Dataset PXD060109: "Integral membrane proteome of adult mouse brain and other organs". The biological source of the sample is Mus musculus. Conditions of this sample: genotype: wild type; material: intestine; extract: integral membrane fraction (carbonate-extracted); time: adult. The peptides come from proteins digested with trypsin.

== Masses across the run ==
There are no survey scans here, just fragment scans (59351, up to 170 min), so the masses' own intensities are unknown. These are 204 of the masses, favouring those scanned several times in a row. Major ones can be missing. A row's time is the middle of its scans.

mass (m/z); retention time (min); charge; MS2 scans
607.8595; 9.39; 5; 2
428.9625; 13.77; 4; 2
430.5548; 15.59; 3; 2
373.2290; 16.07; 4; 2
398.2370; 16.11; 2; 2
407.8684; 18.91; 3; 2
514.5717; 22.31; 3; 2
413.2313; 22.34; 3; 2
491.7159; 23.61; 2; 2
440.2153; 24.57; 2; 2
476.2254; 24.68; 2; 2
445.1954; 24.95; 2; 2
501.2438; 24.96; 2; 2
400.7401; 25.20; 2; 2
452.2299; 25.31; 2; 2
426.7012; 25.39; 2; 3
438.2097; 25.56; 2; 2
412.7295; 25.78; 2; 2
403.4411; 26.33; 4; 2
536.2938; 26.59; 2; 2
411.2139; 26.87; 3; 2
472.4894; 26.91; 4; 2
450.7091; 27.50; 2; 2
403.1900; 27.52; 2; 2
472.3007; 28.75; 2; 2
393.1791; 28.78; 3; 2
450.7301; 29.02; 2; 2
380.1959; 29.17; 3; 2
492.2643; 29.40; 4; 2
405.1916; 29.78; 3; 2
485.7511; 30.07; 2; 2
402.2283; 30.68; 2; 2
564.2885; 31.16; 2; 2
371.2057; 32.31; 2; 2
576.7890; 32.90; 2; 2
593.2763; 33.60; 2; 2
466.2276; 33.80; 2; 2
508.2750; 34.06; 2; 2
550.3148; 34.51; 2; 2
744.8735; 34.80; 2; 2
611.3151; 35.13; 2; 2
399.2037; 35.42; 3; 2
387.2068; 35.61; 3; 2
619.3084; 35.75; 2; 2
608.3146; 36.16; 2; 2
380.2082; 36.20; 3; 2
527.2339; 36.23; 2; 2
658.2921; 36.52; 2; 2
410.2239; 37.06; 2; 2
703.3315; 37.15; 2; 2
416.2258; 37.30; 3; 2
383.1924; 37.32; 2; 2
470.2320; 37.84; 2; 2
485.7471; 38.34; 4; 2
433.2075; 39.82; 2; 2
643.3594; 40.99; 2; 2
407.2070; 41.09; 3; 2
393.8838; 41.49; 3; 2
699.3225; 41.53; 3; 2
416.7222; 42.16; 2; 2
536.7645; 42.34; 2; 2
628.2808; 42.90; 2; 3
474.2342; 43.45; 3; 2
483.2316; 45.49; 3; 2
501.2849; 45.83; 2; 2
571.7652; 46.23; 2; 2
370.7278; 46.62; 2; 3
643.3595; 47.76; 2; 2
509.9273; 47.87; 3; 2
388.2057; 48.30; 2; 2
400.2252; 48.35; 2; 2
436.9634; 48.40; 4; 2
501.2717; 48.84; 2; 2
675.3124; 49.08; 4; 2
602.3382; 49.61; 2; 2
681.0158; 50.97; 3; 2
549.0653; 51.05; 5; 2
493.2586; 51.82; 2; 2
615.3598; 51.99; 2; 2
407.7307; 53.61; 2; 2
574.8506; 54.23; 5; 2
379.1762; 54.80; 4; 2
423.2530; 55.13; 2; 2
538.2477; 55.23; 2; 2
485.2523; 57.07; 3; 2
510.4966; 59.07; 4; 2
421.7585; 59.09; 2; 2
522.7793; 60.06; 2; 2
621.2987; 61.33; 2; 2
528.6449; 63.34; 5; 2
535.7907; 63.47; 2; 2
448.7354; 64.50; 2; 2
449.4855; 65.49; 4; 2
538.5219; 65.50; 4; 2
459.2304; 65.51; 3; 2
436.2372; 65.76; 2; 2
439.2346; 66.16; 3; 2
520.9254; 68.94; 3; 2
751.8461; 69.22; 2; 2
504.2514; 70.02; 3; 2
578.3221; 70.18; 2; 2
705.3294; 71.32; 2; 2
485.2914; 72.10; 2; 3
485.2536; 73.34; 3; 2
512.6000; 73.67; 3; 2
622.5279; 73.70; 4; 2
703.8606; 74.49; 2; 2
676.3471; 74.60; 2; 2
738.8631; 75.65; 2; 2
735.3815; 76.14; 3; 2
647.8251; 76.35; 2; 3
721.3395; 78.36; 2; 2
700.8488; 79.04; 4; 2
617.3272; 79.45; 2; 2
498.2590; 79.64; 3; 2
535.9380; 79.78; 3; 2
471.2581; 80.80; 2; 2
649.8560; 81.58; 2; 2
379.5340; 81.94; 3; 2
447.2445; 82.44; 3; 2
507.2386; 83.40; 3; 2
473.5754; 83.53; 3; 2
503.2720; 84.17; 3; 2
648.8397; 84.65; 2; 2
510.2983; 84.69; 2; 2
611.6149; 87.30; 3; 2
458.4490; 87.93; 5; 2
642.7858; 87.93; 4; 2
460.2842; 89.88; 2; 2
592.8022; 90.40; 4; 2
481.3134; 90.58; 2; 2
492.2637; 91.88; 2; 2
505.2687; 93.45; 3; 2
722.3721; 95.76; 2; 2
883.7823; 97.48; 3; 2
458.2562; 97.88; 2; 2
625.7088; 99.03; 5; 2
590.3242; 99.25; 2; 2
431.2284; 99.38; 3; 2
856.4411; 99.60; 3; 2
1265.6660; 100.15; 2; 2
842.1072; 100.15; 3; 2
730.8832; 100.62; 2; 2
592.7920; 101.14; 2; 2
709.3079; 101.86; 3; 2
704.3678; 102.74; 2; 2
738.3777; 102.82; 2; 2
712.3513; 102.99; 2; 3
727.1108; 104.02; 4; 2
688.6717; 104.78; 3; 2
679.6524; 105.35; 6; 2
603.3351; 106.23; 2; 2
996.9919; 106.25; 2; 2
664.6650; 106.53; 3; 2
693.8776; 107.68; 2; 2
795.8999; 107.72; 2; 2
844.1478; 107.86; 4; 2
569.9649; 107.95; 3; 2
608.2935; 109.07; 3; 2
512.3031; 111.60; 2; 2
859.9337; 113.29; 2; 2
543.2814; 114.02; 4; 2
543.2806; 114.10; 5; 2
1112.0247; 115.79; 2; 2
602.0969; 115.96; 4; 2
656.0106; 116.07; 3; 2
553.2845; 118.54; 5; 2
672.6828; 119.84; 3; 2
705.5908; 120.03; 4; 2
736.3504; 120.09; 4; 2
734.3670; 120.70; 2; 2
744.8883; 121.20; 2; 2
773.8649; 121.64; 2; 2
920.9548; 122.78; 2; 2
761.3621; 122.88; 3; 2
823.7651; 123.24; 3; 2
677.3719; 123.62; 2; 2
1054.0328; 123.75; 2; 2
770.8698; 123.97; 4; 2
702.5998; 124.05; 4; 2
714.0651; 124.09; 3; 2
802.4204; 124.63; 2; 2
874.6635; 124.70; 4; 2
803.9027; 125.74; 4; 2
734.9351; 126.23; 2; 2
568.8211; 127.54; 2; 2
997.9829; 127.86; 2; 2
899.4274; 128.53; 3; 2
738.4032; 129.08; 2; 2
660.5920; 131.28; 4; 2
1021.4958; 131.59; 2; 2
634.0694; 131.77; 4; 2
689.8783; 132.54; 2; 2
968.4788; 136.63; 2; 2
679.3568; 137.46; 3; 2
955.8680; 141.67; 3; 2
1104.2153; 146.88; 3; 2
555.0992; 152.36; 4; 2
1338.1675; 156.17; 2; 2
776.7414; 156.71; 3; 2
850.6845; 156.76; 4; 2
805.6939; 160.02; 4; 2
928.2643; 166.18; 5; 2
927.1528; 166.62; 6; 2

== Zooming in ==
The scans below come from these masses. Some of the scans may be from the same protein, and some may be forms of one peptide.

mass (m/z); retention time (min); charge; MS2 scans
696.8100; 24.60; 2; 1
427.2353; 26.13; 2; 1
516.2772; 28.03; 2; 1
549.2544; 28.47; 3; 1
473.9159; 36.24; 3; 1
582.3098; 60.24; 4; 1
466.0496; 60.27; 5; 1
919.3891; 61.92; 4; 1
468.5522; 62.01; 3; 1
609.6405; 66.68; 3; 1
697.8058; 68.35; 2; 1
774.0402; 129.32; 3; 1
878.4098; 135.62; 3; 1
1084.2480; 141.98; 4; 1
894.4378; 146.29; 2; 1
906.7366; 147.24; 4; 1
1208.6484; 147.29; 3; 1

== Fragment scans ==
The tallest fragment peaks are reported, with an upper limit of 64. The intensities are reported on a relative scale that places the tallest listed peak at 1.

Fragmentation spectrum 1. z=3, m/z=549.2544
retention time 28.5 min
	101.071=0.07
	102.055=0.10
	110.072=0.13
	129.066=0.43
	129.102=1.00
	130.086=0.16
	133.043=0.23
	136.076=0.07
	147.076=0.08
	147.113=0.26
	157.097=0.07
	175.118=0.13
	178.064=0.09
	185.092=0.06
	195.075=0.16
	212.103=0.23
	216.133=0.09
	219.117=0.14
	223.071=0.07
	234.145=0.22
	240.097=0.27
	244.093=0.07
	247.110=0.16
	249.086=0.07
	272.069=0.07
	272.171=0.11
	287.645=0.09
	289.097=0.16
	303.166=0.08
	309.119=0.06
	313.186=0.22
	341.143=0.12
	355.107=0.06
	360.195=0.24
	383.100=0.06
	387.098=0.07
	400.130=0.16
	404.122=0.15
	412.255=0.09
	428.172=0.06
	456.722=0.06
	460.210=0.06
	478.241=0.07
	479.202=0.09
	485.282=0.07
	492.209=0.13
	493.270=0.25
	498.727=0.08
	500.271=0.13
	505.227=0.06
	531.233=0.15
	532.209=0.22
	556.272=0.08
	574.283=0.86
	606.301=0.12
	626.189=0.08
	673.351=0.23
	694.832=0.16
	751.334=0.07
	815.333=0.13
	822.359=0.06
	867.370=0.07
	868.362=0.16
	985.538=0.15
Call: EQC(+57.02)QDPSKVPNESK
Match confidence: fairly confident, 90%
Annotation: 101.071 = imm. Q, 102.055 = a1, 129.102 = y1-H2O, 130.086 = y1-NH3, 133.043 = imm. C(cam), 147.113 = y1, 216.133 = y2-H2O, 234.145 = y2, 240.097 = b2-H2O, 287.645 = y5^2, 313.186 = internal PSK, 341.143 = internal QDP, 400.130 = b3-H2O, 404.122 = internal C(+57.02)QD, 412.255 = internal PSKV, 493.270 = y9^2, 556.272 = y5-H2O, 574.283 = y5, 606.301 = y11-NH3^2, 673.351 = y6, 694.832 = y12^2, 985.538 = y9

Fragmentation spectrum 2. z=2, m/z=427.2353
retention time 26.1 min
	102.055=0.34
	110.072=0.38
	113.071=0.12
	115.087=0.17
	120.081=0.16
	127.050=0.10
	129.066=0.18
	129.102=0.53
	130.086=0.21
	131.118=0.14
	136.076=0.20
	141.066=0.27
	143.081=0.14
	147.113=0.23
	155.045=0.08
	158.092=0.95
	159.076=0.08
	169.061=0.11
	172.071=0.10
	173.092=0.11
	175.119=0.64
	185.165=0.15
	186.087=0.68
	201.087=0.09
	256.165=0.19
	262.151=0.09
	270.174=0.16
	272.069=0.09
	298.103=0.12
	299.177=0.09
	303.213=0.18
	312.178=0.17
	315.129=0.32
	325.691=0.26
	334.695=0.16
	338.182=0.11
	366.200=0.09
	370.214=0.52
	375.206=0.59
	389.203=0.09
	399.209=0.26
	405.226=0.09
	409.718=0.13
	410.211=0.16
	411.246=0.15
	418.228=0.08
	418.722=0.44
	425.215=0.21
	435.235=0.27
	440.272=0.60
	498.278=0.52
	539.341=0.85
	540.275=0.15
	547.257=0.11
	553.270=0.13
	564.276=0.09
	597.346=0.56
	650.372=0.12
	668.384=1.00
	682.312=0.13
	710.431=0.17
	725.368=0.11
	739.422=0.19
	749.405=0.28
Call: none found
Seems to contain ions of: AAIVVHSR, charge 2, m/z 426.76; its peaks: 143.081 = b2, 175.119 = y1, 256.165 = b3, 262.151 = y2, 399.209 = y3, 498.278 = y4, 597.346 = y5, 710.431 = y6

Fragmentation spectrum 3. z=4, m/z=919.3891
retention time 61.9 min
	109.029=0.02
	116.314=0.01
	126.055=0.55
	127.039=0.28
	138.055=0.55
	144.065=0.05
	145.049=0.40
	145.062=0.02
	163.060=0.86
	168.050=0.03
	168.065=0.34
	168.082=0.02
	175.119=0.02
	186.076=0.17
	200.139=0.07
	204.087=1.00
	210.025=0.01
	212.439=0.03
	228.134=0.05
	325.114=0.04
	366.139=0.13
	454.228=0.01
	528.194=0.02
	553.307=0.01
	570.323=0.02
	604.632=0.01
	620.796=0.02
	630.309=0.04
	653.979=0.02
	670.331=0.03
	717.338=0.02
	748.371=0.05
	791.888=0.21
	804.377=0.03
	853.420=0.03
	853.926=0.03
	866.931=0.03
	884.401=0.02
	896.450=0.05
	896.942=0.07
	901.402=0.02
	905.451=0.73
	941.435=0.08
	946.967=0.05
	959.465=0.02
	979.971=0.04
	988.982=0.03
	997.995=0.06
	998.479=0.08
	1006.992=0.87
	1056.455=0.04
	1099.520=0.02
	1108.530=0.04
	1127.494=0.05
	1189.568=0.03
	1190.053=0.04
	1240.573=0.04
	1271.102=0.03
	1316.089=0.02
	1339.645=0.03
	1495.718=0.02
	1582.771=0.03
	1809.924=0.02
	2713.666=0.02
Call: N(+1864.63)ISGVVLADHSGSFHNR
Match confidence: fairly confident, 90%
Annotation: 138.055 = HexNAc fragment oxonium, 144.065 = HexNAc fragment oxonium, 145.062 = internal SG, 168.065 = HexNAc-2H2O oxonium, 175.119 = y1, 186.076 = HexNAc-H2O oxonium, 200.139 = a2, 204.087 = HexNAc oxonium, 228.134 = b2, 366.139 = HexHexNAc oxonium, 454.228 = b5-NH3, 528.194 = Hex2HexNAc oxonium, 570.323 = b6, 620.796 = y11^2, 670.331 = y12^2, 717.338 = y6, 748.371 = y14^2, 791.888 = y15^2, 804.377 = y7, 901.402 = Y5^3, 905.451 = Y0^2, 941.435 = y8, 1006.992 = Y1^2, 1056.455 = y9, 1108.530 = Y2^2, 1127.494 = y10, 1189.568 = Y3^2, 1240.573 = y11, 1339.645 = y12, 1495.718 = y14, 1582.771 = y15, 1809.924 = Y0

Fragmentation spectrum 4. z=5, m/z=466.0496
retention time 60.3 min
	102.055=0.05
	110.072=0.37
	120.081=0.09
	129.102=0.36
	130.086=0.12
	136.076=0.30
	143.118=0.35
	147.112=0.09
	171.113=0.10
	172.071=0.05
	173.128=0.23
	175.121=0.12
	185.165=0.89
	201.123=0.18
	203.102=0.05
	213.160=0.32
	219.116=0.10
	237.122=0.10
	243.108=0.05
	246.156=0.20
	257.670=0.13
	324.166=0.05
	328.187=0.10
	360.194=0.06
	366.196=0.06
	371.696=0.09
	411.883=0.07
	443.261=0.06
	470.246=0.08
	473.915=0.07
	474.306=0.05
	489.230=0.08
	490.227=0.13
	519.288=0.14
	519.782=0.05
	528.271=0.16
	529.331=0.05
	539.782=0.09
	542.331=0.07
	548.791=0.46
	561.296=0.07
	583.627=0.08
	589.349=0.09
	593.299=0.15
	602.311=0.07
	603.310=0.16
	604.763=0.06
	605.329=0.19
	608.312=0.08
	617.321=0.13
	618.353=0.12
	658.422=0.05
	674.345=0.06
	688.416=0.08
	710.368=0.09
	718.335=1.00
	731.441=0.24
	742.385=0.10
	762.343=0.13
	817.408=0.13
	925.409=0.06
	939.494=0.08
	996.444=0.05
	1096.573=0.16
Call: LKGSGVTTYSVHPGTVHSELTR
Match confidence: fairly confident, 90%
Annotation: 102.055 = imm. E, 110.072 = imm. H, 136.076 = imm. Y, 175.121 = y1, 324.166 = internal SVH, 366.196 = y10^3, 371.696 = y6^2, 411.883 = y11^3, 443.261 = b5, 473.915 = y13^3, 528.271 = y14^3, 539.782 = y10-H2O^2, 542.331 = b6, 548.791 = y10^2, 605.329 = y5, 608.312 = y11-H2O^2, 617.321 = y11^2, 710.368 = y13^2, 742.385 = y6, 1096.573 = y10

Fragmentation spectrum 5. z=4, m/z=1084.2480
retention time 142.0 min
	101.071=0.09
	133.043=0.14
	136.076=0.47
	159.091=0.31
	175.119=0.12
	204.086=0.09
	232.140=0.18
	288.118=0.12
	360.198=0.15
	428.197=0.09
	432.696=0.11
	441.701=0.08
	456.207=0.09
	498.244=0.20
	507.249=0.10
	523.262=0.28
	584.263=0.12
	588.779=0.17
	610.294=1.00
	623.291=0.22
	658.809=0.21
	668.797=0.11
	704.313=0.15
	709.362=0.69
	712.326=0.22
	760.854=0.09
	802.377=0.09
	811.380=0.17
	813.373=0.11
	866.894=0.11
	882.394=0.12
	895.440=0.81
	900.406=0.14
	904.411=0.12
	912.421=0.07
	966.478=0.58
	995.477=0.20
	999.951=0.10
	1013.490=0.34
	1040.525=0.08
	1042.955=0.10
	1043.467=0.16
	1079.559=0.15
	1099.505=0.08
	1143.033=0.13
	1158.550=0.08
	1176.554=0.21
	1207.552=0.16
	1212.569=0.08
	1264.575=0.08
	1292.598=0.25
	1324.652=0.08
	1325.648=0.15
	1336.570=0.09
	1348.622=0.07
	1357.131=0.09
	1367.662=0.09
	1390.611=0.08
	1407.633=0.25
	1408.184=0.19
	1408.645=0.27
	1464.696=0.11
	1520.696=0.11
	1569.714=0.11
Call: TPQEGAQTSLYC(+57.02)ALTEGLESLSGSHFSDC(+57.02)QLAWVSYQGR
Match confidence: leaning, 80%
Runners-up: PTQEGAQTSLYC(+57.02)ALTEGLESLSGSHFSDC(+57.02)QLAWVSYQGR - doubtful, 20%
Annotation, assuming the first: 101.071 = imm. Q, 133.043 = imm. C(cam), 136.076 = imm. Y, 159.091 = imm. W, 175.119 = y1, 232.140 = y2, 288.118 = internal TEG, 360.198 = y3, 456.207 = b4, 523.262 = y4, 584.263 = b6, 610.294 = y5, 709.362 = y6, 712.326 = b7, 813.373 = b8, 882.394 = b9-H2O, 895.440 = y7, 900.406 = b9, 966.478 = y8, 995.477 = b10-H2O, 1013.490 = b10, 1042.955 = y18^2, 1079.559 = y9, 1099.505 = y19^2, 1143.033 = y20^2, 1158.550 = b11-H2O, 1176.554 = b11, 1207.552 = y21^2, 1292.598 = y23^2, 1336.570 = b12, 1357.131 = y24^2, 1367.662 = y11, 1407.633 = b13, 1408.645 = b13 M+1, 1520.696 = b14, 1569.714 = y13

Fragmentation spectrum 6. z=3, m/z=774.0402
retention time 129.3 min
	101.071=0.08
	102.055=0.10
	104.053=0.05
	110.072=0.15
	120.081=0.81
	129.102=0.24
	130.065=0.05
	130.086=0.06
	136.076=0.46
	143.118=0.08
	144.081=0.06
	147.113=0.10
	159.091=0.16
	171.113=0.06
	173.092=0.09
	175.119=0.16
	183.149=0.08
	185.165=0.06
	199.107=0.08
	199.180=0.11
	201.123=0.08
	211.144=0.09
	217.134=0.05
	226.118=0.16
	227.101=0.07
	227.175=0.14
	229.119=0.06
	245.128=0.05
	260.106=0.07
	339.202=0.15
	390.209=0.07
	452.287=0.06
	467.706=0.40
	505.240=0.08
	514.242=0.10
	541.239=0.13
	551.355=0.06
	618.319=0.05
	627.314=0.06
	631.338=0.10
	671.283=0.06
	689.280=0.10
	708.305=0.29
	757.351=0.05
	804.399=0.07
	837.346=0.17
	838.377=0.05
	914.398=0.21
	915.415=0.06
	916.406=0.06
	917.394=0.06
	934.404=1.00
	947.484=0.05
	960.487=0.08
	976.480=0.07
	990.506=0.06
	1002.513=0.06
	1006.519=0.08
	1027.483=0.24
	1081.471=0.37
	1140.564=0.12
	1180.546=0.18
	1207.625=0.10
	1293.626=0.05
Call: ATSGGEWPQILVFPEGTC(+57.02)TNR
Match confidence: confident, 99%
Annotation: 101.071 = imm. Q, 102.055 = imm. E, 120.081 = imm. F, 159.091 = imm. W, 173.092 = b2, 175.119 = y1, 199.107 = internal PE-CO, 199.180 = internal IL-CO, 217.134 = internal FP-CO, 226.118 = internal PQ, 227.101 = internal PE, 227.175 = internal IL, 245.128 = internal FP, 339.202 = internal PQI, 390.209 = y3, 452.287 = internal PQIL, 467.706 = y8^2, 541.239 = y9^2, 551.355 = internal PQILV, 671.283 = b7-H2O, 689.280 = b7, 708.305 = y6, 837.346 = y7, 914.398 = b9, 934.404 = y8, 1027.483 = b10, 1081.471 = y9, 1140.564 = b11, 1180.546 = y10, 1293.626 = y11

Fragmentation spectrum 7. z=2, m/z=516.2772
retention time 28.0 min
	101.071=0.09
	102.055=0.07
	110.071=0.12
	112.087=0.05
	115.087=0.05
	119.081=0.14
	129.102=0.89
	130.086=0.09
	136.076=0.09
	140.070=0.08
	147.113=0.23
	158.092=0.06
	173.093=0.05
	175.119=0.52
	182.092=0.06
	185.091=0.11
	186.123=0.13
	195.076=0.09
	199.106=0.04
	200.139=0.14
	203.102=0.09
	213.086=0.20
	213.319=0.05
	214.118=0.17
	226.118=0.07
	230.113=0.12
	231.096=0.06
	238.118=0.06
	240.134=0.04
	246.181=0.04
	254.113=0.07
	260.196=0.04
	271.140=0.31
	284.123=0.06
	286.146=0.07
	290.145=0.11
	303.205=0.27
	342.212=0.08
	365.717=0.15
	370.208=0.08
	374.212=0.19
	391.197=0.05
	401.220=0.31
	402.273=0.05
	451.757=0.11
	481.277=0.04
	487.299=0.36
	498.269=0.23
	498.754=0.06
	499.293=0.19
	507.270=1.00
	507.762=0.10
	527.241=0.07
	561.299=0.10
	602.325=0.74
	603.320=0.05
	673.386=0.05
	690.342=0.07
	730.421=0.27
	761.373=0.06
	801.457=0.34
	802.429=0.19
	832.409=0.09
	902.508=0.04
Call: ETAKDLAQR
Match confidence: confident, 99%
Annotation: 101.071 = imm. Q, 102.055 = a1, 112.087 = imm. R-NH3, 158.092 = y1-NH3, 173.093 = internal TA, 175.119 = y1, 200.139 = internal AK, 203.102 = a2, 213.086 = b2-H2O, 231.096 = b2, 284.123 = b3-H2O, 365.717 = y6^2, 374.212 = y3, 451.757 = y8^2, 487.299 = y4, 507.270 = precursor-H2O^2, 507.762 = precursor-NH3^2, 527.241 = b5-H2O, 602.325 = y5, 730.421 = y6, 801.457 = y7, 902.508 = y8

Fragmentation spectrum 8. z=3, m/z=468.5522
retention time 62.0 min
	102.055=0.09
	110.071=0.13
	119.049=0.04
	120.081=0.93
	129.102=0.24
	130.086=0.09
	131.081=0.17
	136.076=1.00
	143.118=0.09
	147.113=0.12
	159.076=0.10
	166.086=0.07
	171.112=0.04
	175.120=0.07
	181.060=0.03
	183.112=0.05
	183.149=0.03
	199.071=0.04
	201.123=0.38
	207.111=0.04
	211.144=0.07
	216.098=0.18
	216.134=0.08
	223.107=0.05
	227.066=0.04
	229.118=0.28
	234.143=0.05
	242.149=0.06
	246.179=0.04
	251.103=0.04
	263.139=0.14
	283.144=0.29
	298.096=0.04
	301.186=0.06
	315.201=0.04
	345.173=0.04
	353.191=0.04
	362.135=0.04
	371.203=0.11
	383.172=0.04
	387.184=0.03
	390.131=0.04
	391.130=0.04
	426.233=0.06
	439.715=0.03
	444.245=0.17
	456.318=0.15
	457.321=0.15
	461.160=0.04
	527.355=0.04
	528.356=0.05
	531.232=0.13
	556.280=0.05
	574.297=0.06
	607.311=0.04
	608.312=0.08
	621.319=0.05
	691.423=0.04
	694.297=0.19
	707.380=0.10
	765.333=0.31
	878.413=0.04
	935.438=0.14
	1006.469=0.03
Call: FYSAGLAYC(+57.02)HSK
Match confidence: confident, 99%
Annotation: 110.071 = imm. H, 120.081 = imm. F, 129.102 = y1-H2O, 130.086 = y1-NH3, 131.081 = internal SA-CO, 136.076 = imm. Y, 143.118 = internal GL-CO, 147.113 = y1, 159.076 = internal SA, 171.112 = internal GL, 216.098 = internal SAG, 216.134 = y2-H2O, 223.107 = internal YS-CO, 234.143 = y2, 242.149 = internal AGL, 251.103 = internal YS, 283.144 = a2, 298.096 = internal C(+57.02)H, 353.191 = y3-H2O, 371.203 = y3, 383.172 = y6^2, 439.715 = y7^2, 461.160 = internal YC(+57.02)H, 531.232 = y4, 694.297 = y5, 765.333 = y6, 878.413 = y7, 935.438 = y8, 1006.469 = y9

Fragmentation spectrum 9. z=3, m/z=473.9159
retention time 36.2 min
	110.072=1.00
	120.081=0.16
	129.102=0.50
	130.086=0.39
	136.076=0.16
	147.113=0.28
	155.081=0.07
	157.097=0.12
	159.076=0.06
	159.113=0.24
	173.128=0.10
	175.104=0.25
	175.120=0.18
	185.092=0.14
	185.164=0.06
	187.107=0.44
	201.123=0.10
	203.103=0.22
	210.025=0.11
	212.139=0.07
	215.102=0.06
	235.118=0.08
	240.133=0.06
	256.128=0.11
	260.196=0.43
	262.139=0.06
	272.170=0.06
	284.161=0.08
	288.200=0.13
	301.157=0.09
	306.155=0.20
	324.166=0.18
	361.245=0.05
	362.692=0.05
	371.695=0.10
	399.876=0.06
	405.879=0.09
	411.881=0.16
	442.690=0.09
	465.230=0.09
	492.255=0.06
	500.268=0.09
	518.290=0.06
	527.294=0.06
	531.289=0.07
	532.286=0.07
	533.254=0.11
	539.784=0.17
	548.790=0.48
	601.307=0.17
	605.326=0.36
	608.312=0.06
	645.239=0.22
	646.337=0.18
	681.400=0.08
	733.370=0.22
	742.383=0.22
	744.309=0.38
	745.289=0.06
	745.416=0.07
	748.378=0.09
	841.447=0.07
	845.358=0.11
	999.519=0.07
Against scan 4, this peptide measures about 906.49 Da lighter. The peaks in common include that scan's y1, y5, y6, y6^2, y10^2 and y11^3.
Call: SVHPGTVHSELTR
Match confidence: confident, 99%
Annotation: 110.072 = imm. H, 159.113 = a2, 175.120 = y1, 187.107 = b2, 256.128 = internal PGT, 306.155 = b3-H2O, 324.166 = b3, 362.692 = y6-H2O^2, 371.695 = y6^2, 411.881 = y11^3, 492.255 = internal PGTVH, 500.268 = y9^2, 518.290 = y4, 539.784 = y10-H2O^2, 548.790 = y10^2, 605.326 = y5, 608.312 = y11-H2O^2, 742.383 = y6, 841.447 = y7, 999.519 = y9

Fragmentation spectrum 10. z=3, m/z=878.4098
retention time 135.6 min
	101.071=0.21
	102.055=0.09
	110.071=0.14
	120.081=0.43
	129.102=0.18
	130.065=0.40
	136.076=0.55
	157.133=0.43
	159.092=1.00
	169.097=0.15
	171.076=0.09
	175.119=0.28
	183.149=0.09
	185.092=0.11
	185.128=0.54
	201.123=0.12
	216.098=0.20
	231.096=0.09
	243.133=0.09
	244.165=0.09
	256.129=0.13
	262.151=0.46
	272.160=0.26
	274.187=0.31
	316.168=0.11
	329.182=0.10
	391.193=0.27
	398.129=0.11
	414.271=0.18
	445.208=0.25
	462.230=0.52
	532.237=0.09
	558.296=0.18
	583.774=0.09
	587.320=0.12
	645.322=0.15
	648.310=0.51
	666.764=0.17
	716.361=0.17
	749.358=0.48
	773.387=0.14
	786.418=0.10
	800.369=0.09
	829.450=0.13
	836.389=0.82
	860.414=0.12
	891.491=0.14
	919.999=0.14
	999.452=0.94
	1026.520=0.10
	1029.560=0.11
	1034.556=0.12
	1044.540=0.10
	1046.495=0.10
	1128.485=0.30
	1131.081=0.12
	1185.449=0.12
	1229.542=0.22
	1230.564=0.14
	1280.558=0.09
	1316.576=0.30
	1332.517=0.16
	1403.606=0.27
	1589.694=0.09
Call: ALSPAFELSQWSSTEYSTWAESR
Match confidence: confident, 99%
Annotation: 101.071 = imm. Q, 102.055 = imm. E, 120.081 = imm. F, 136.076 = imm. Y, 157.133 = a2, 159.092 = imm. W, 169.097 = internal PA, 175.119 = y1, 185.092 = internal SP, 185.128 = b2, 201.123 = internal LS, 216.098 = internal SQ, 231.096 = internal TE, 243.133 = internal EL, 244.165 = a3, 256.129 = internal SPA, 262.151 = y2, 272.160 = b3, 316.168 = internal PAF, 329.182 = internal LSQ, 391.193 = y3, 445.208 = y4-NH3, 462.230 = y4, 558.296 = internal PAFEL, 587.320 = b6, 645.322 = internal PAFELS, 648.310 = y5, 716.361 = b7, 749.358 = y6, 829.450 = b8, 836.389 = y7, 999.452 = y8, 1026.520 = b10-H2O, 1044.540 = b10, 1128.485 = y9, 1229.542 = y10, 1316.576 = y11, 1403.606 = y12, 1589.694 = y13

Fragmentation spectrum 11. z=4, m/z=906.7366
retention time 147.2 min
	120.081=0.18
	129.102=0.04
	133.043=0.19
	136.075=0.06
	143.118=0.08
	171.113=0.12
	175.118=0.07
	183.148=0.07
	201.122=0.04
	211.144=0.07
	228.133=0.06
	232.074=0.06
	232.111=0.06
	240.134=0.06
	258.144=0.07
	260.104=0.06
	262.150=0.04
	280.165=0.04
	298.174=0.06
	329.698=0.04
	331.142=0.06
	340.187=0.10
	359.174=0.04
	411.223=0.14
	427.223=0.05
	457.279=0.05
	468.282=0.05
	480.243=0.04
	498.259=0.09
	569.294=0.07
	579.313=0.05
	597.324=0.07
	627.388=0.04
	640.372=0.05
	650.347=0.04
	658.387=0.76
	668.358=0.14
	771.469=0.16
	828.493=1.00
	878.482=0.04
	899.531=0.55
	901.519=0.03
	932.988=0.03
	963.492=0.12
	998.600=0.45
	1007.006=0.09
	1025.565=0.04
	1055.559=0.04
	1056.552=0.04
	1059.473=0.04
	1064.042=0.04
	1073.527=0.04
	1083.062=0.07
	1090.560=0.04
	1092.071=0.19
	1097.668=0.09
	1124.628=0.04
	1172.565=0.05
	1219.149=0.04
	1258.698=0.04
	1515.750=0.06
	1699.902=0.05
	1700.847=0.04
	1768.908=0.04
Call: VASPLEAPIFVVAPHSTFFDGIAC(+57.02)VVAGLPSLVSR
Match confidence: confident, 99%
Annotation: 120.081 = imm. F, 133.043 = imm. C(cam), 143.118 = a2, 171.113 = b2, 175.118 = y1, 183.148 = internal PL-CO, 201.122 = internal SL, 211.144 = internal PL, 228.133 = internal VAG, 232.074 = internal AC(+57.02), 232.111 = internal C(+57.02)V-CO, 240.134 = b3-H2O, 258.144 = b3, 260.104 = internal C(+57.02)V, 262.150 = y2, 280.165 = internal SPL-H2O, 298.174 = internal SPL, 329.698 = y6^2, 331.142 = internal AC(+57.02)V, 340.187 = internal PLE, 359.174 = internal C(+57.02)VV, 411.223 = internal PLEA, 457.279 = y4-NH3, 468.282 = b5, 579.313 = b6-H2O, 597.324 = b6, 627.388 = internal PIFVVA, 640.372 = y6-H2O, 650.347 = b7-H2O, 658.387 = y6, 668.358 = b7, 771.469 = y7, 828.493 = y8, 899.531 = y9, 998.600 = y10, 1025.565 = b10, 1083.062 = b21-H2O^2, 1092.071 = b21^2, 1097.668 = y11, 1124.628 = b11

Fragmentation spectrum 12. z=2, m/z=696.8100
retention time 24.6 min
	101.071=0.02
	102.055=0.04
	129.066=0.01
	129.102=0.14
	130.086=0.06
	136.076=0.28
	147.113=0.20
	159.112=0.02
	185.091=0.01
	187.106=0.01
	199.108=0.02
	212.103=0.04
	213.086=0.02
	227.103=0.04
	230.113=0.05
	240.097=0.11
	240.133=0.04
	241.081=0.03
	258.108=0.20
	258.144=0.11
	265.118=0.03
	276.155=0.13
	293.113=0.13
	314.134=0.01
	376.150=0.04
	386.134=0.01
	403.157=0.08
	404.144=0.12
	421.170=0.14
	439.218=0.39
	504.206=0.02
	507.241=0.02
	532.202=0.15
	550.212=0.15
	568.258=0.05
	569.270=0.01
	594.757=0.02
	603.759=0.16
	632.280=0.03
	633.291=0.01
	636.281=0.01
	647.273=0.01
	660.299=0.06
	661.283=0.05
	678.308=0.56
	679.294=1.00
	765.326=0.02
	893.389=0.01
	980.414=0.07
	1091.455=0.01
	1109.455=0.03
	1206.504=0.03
Call: VSPESQEEGTSDK
Match confidence: fairly confident, 90%
Annotation: 101.071 = imm. Q, 102.055 = imm. E, 129.102 = y1-H2O, 130.086 = y1-NH3, 147.113 = y1, 159.112 = a2, 187.106 = b2, 507.241 = y5, 594.757 = y11-H2O^2, 603.759 = y11^2, 636.281 = y6, 647.273 = y12^2, 765.326 = y7, 893.389 = y8, 980.414 = y9, 1091.455 = y10-H2O, 1109.455 = y10, 1206.504 = y11

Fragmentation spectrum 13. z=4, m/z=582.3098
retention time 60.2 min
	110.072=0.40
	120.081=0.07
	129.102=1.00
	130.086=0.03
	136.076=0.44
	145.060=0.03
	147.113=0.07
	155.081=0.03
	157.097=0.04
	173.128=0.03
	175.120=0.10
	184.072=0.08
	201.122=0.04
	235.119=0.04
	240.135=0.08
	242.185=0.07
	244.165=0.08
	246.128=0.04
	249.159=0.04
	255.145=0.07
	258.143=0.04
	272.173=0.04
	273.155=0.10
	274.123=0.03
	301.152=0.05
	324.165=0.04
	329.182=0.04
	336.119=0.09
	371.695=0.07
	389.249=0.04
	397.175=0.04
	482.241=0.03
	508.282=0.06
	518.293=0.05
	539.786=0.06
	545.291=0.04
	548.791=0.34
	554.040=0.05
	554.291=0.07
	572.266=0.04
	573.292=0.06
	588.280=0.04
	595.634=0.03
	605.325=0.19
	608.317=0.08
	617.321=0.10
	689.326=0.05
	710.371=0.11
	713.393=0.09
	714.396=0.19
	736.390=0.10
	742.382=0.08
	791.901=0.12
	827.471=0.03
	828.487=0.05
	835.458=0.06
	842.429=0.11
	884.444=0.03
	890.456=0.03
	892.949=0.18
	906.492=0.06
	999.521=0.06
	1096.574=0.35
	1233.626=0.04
The same neutral mass as scan 4, in a different charge state and at about the same time. Recurring here: scan 4's y1, y5, y6, y6^2, y10, y10^2, y11^2 and y13^2.
Call: LKGSGVTTYSVHPGTVHSELTR
Match confidence: confident, 99%
Annotation: 110.072 = imm. H, 129.102 = internal GV-CO, 136.076 = imm. Y, 145.060 = internal GS, 155.081 = internal PG, 157.097 = internal GV, 173.128 = internal VT-CO, 175.120 = y1, 201.122 = internal VT, 235.119 = internal HP, 240.135 = internal GVT-H2O, 242.185 = b2, 255.145 = internal KGS-H2O, 258.143 = internal GVT, 273.155 = internal KGS, 301.152 = internal GSGV, 324.165 = internal SVH, 371.695 = y6^2, 389.249 = y3, 518.293 = y4, 539.786 = y10-H2O^2, 548.791 = y10^2, 554.040 = y21^4, 554.291 = y21^4 M+1, 595.634 = y16^3, 605.325 = y5, 608.317 = y11-H2O^2, 617.321 = y11^2, 710.371 = y13^2, 742.382 = y6, 791.901 = y14^2, 842.429 = y15^2, 884.444 = y16-NH3^2, 890.456 = b9-NH3, 892.949 = y16^2, 999.521 = y9, 1096.574 = y10, 1233.626 = y11

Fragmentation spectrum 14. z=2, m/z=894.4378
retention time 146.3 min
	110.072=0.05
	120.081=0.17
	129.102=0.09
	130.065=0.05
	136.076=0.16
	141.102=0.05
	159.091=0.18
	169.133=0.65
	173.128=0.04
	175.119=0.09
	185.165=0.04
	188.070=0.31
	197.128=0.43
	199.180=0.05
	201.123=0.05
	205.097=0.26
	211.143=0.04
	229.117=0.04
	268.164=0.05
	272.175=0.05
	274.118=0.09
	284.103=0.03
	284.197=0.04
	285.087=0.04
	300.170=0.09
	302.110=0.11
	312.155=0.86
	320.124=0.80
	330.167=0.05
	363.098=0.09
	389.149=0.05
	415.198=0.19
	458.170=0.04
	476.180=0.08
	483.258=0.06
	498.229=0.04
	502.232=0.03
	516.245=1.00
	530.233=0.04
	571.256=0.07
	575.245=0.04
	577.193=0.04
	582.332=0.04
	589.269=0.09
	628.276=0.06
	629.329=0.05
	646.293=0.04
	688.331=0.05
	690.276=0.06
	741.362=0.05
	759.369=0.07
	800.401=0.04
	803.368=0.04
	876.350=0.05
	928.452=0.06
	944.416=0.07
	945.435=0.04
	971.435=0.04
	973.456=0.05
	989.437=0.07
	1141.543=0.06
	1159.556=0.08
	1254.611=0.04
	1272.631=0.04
Call: LWDVSC(+57.02)DLLGLPVDW
Match confidence: confident, 99%
Annotation: 159.091 = imm. W, 205.097 = y1, 268.164 = internal GLP, 272.175 = a2, 284.197 = internal LLG, 300.170 = b2, 302.110 = y2-H2O, 312.155 = internal PVD, 320.124 = y2, 363.098 = internal SC(+57.02)D, 389.149 = internal C(+57.02)DL, 415.198 = b3, 476.180 = internal SC(+57.02)DL, 502.232 = internal C(+57.02)DLL, 516.245 = y4, 629.329 = y5, 876.350 = b7, 971.435 = b8-H2O, 989.437 = b8, 1141.543 = b10-H2O, 1254.611 = b11-H2O, 1272.631 = b11

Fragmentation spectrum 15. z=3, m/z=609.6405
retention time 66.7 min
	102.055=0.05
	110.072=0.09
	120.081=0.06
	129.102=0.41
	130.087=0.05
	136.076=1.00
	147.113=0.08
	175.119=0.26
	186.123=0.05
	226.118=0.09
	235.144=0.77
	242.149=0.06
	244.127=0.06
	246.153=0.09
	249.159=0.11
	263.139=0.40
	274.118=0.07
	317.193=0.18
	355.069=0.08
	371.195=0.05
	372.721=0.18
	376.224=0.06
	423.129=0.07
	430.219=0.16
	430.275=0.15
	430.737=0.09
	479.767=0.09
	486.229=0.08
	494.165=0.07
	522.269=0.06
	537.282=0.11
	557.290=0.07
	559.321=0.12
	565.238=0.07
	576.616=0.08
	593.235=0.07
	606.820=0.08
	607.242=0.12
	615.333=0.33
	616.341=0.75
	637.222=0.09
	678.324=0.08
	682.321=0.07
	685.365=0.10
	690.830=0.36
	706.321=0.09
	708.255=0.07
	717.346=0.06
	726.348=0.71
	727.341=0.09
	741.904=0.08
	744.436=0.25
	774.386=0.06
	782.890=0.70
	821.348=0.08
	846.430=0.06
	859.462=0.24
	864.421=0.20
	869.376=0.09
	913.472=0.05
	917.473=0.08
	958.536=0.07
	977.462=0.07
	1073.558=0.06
Call: VYLAC(+47.98)RDVDKGELAAR
Match confidence: fairly confident, 90%
Annotation: 102.055 = imm. E, 136.076 = imm. Y, 175.119 = y1, 186.123 = internal KG, 235.144 = a2, 244.127 = internal DK, 246.153 = y2, 263.139 = b2, 317.193 = y3, 371.195 = internal GELA, 372.721 = y7^2, 376.224 = b3, 423.129 = internal C(+47.98)RD, 430.275 = y4, 479.767 = y9^2, 486.229 = internal RDVD, 494.165 = internal AC(+47.98)RD, 537.282 = y10^2, 559.321 = y5, 576.616 = y15^3, 606.820 = y11-NH3^2, 615.333 = y11^2, 616.341 = y6, 682.321 = y12-NH3^2, 690.830 = y12^2, 717.346 = y13-H2O^2, 726.348 = y13^2, 744.436 = y7, 782.890 = y14^2, 859.462 = y8, 864.421 = y15^2, 869.376 = b7, 958.536 = y9, 1073.558 = y10

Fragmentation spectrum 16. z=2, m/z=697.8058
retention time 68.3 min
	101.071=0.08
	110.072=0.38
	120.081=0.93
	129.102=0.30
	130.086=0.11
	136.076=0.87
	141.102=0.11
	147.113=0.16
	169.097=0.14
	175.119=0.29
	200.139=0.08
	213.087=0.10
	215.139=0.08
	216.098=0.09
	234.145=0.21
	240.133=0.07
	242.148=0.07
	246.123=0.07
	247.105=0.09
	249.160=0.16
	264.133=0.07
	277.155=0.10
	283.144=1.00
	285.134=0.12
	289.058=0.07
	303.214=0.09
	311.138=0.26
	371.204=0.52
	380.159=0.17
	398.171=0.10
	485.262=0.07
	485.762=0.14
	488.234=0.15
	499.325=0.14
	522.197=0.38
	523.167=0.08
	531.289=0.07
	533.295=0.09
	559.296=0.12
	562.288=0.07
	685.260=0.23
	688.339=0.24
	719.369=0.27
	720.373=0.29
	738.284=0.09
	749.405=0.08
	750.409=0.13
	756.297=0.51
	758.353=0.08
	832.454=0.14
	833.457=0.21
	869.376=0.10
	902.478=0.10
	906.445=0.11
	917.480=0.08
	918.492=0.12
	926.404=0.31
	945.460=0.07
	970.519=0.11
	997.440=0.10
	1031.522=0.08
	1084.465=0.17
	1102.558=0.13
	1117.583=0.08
Against scan 8, this peptide measures about 9.04 Da lighter. Shared peaks include scan 8's y1, y2 and y3. Shifted by that mass: that scan's y4 to 522.197, y5 to 685.260, y6 to 756.297, y7 to 869.376, y8 to 926.404.
Call: FYSAGLAYC(+47.98)HSK
Match confidence: fairly confident, 90%
Annotation: 110.072 = imm. H, 120.081 = imm. F, 129.102 = y1-H2O, 130.086 = y1-NH3, 136.076 = imm. Y, 147.113 = y1, 216.098 = internal SAG, 234.145 = y2, 242.148 = internal AGL, 283.144 = a2, 289.058 = internal C(+47.98)H, 311.138 = b2, 371.204 = y3, 380.159 = b3-H2O, 398.171 = b3, 522.197 = y4, 685.260 = y5, 738.284 = y6-H2O, 756.297 = y6, 869.376 = y7, 926.404 = y8, 997.440 = y9, 1084.465 = y10

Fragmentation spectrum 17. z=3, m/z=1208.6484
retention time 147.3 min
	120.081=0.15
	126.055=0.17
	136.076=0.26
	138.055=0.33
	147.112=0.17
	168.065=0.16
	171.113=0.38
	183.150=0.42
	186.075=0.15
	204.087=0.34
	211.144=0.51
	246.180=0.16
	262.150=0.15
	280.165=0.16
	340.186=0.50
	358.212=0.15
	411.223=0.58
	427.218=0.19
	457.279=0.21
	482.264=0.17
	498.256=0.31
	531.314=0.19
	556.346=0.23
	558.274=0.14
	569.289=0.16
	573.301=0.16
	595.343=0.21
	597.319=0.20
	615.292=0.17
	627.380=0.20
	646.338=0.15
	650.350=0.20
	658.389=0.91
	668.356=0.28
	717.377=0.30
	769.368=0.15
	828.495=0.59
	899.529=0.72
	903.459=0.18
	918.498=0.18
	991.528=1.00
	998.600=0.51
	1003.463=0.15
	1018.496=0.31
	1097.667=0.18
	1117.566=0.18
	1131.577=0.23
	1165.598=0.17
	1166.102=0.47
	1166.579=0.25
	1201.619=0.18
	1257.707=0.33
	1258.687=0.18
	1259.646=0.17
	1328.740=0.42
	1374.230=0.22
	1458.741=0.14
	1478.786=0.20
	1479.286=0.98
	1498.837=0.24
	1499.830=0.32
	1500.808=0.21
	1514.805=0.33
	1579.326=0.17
Same neutral mass as scan 11, at another charge and at about the same time. The peaks in common include that scan's b6, b7, y2, y6, y8, y9, y10 and y11.
Call: VASPLEAPIFVVAPHSTFFDGIAC(+57.02)VVAGLPSLVSR
Match confidence: fairly confident, 90%
Annotation: 120.081 = imm. F, 171.113 = b2, 262.150 = y2, 340.186 = internal PLE, 358.212 = internal PIF, 411.223 = internal PLEA, 427.218 = internal SPLE, 457.279 = y4-NH3, 556.346 = internal PIFVV, 597.319 = b6, 650.350 = b7-H2O, 658.389 = y6, 668.356 = b7, 828.495 = y8, 899.529 = y9, 998.600 = y10, 1097.667 = y11, 1165.598 = y22^2, 1166.102 = y22^2 M+1, 1257.707 = y12, 1328.740 = y13, 1478.786 = y28^2, 1498.837 = y15, 1499.830 = y15 M+1

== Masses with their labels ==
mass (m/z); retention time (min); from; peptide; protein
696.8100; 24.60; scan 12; VSPESQEEGTSDK; Lpcat2
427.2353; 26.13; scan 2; unassigned; -
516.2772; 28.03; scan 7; ETAKDLAQR; Rdh11
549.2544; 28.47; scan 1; EQC(+57.02)QDPSKVPNESK; Ncstn
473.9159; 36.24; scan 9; SVHPGTVHSELTR; Rdh11
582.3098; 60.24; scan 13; LKGSGVTTYSVHPGTVHSELTR; Rdh11
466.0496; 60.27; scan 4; LKGSGVTTYSVHPGTVHSELTR; Rdh11
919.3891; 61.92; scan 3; N(+1864.63)ISGVVLADHSGSFHNR; Ncstn
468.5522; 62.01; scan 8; FYSAGLAYC(+57.02)HSK; Rdh11
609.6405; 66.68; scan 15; VYLAC(+47.98)RDVDKGELAAR; Rdh11
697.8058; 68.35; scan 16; FYSAGLAYC(+47.98)HSK; Rdh11
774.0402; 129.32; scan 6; ATSGGEWPQILVFPEGTC(+57.02)TNR; Lpcat2
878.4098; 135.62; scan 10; ALSPAFELSQWSSTEYSTWAESR; Ncstn
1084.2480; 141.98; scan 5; TPQEGAQTSLYC(+57.02)ALTEGLESLSGSHFSDC(+57.02)QLAWVSYQGR (uncertain); Rdh11, if the peptide is right
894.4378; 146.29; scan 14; LWDVSC(+57.02)DLLGLPVDW; Rdh11
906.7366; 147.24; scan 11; VASPLEAPIFVVAPHSTFFDGIAC(+57.02)VVAGLPSLVSR; Lpcat2
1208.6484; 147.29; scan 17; VASPLEAPIFVVAPHSTFFDGIAC(+57.02)VVAGLPSLVSR; Lpcat2

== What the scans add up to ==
- Scans 1, 3 and 10: 3 peptides of Nicastrin (Ncstn, P57716). These scans cover residues 434-450, 583-596 and 629-651 of its 708 residues.
- Scans 4, 7, 8, 9, 13, 14, 15 and 16: 6 peptides of Retinol dehydrogenase 11 (Rdh11, Q9QYF1). These scans cover residues 53-61, 65-80, 192-203, 217-238 and 302-316 of its 316 residues. Scan 5 may belong here too.
- Scans 6, 11, 12 and 17: 3 peptides of Lysophosphatidylcholine acyltransferase 2 (Lpcat2, Q8BYI6). These scans cover residues 132-166, 206-226 and 529-541 of its 544 residues.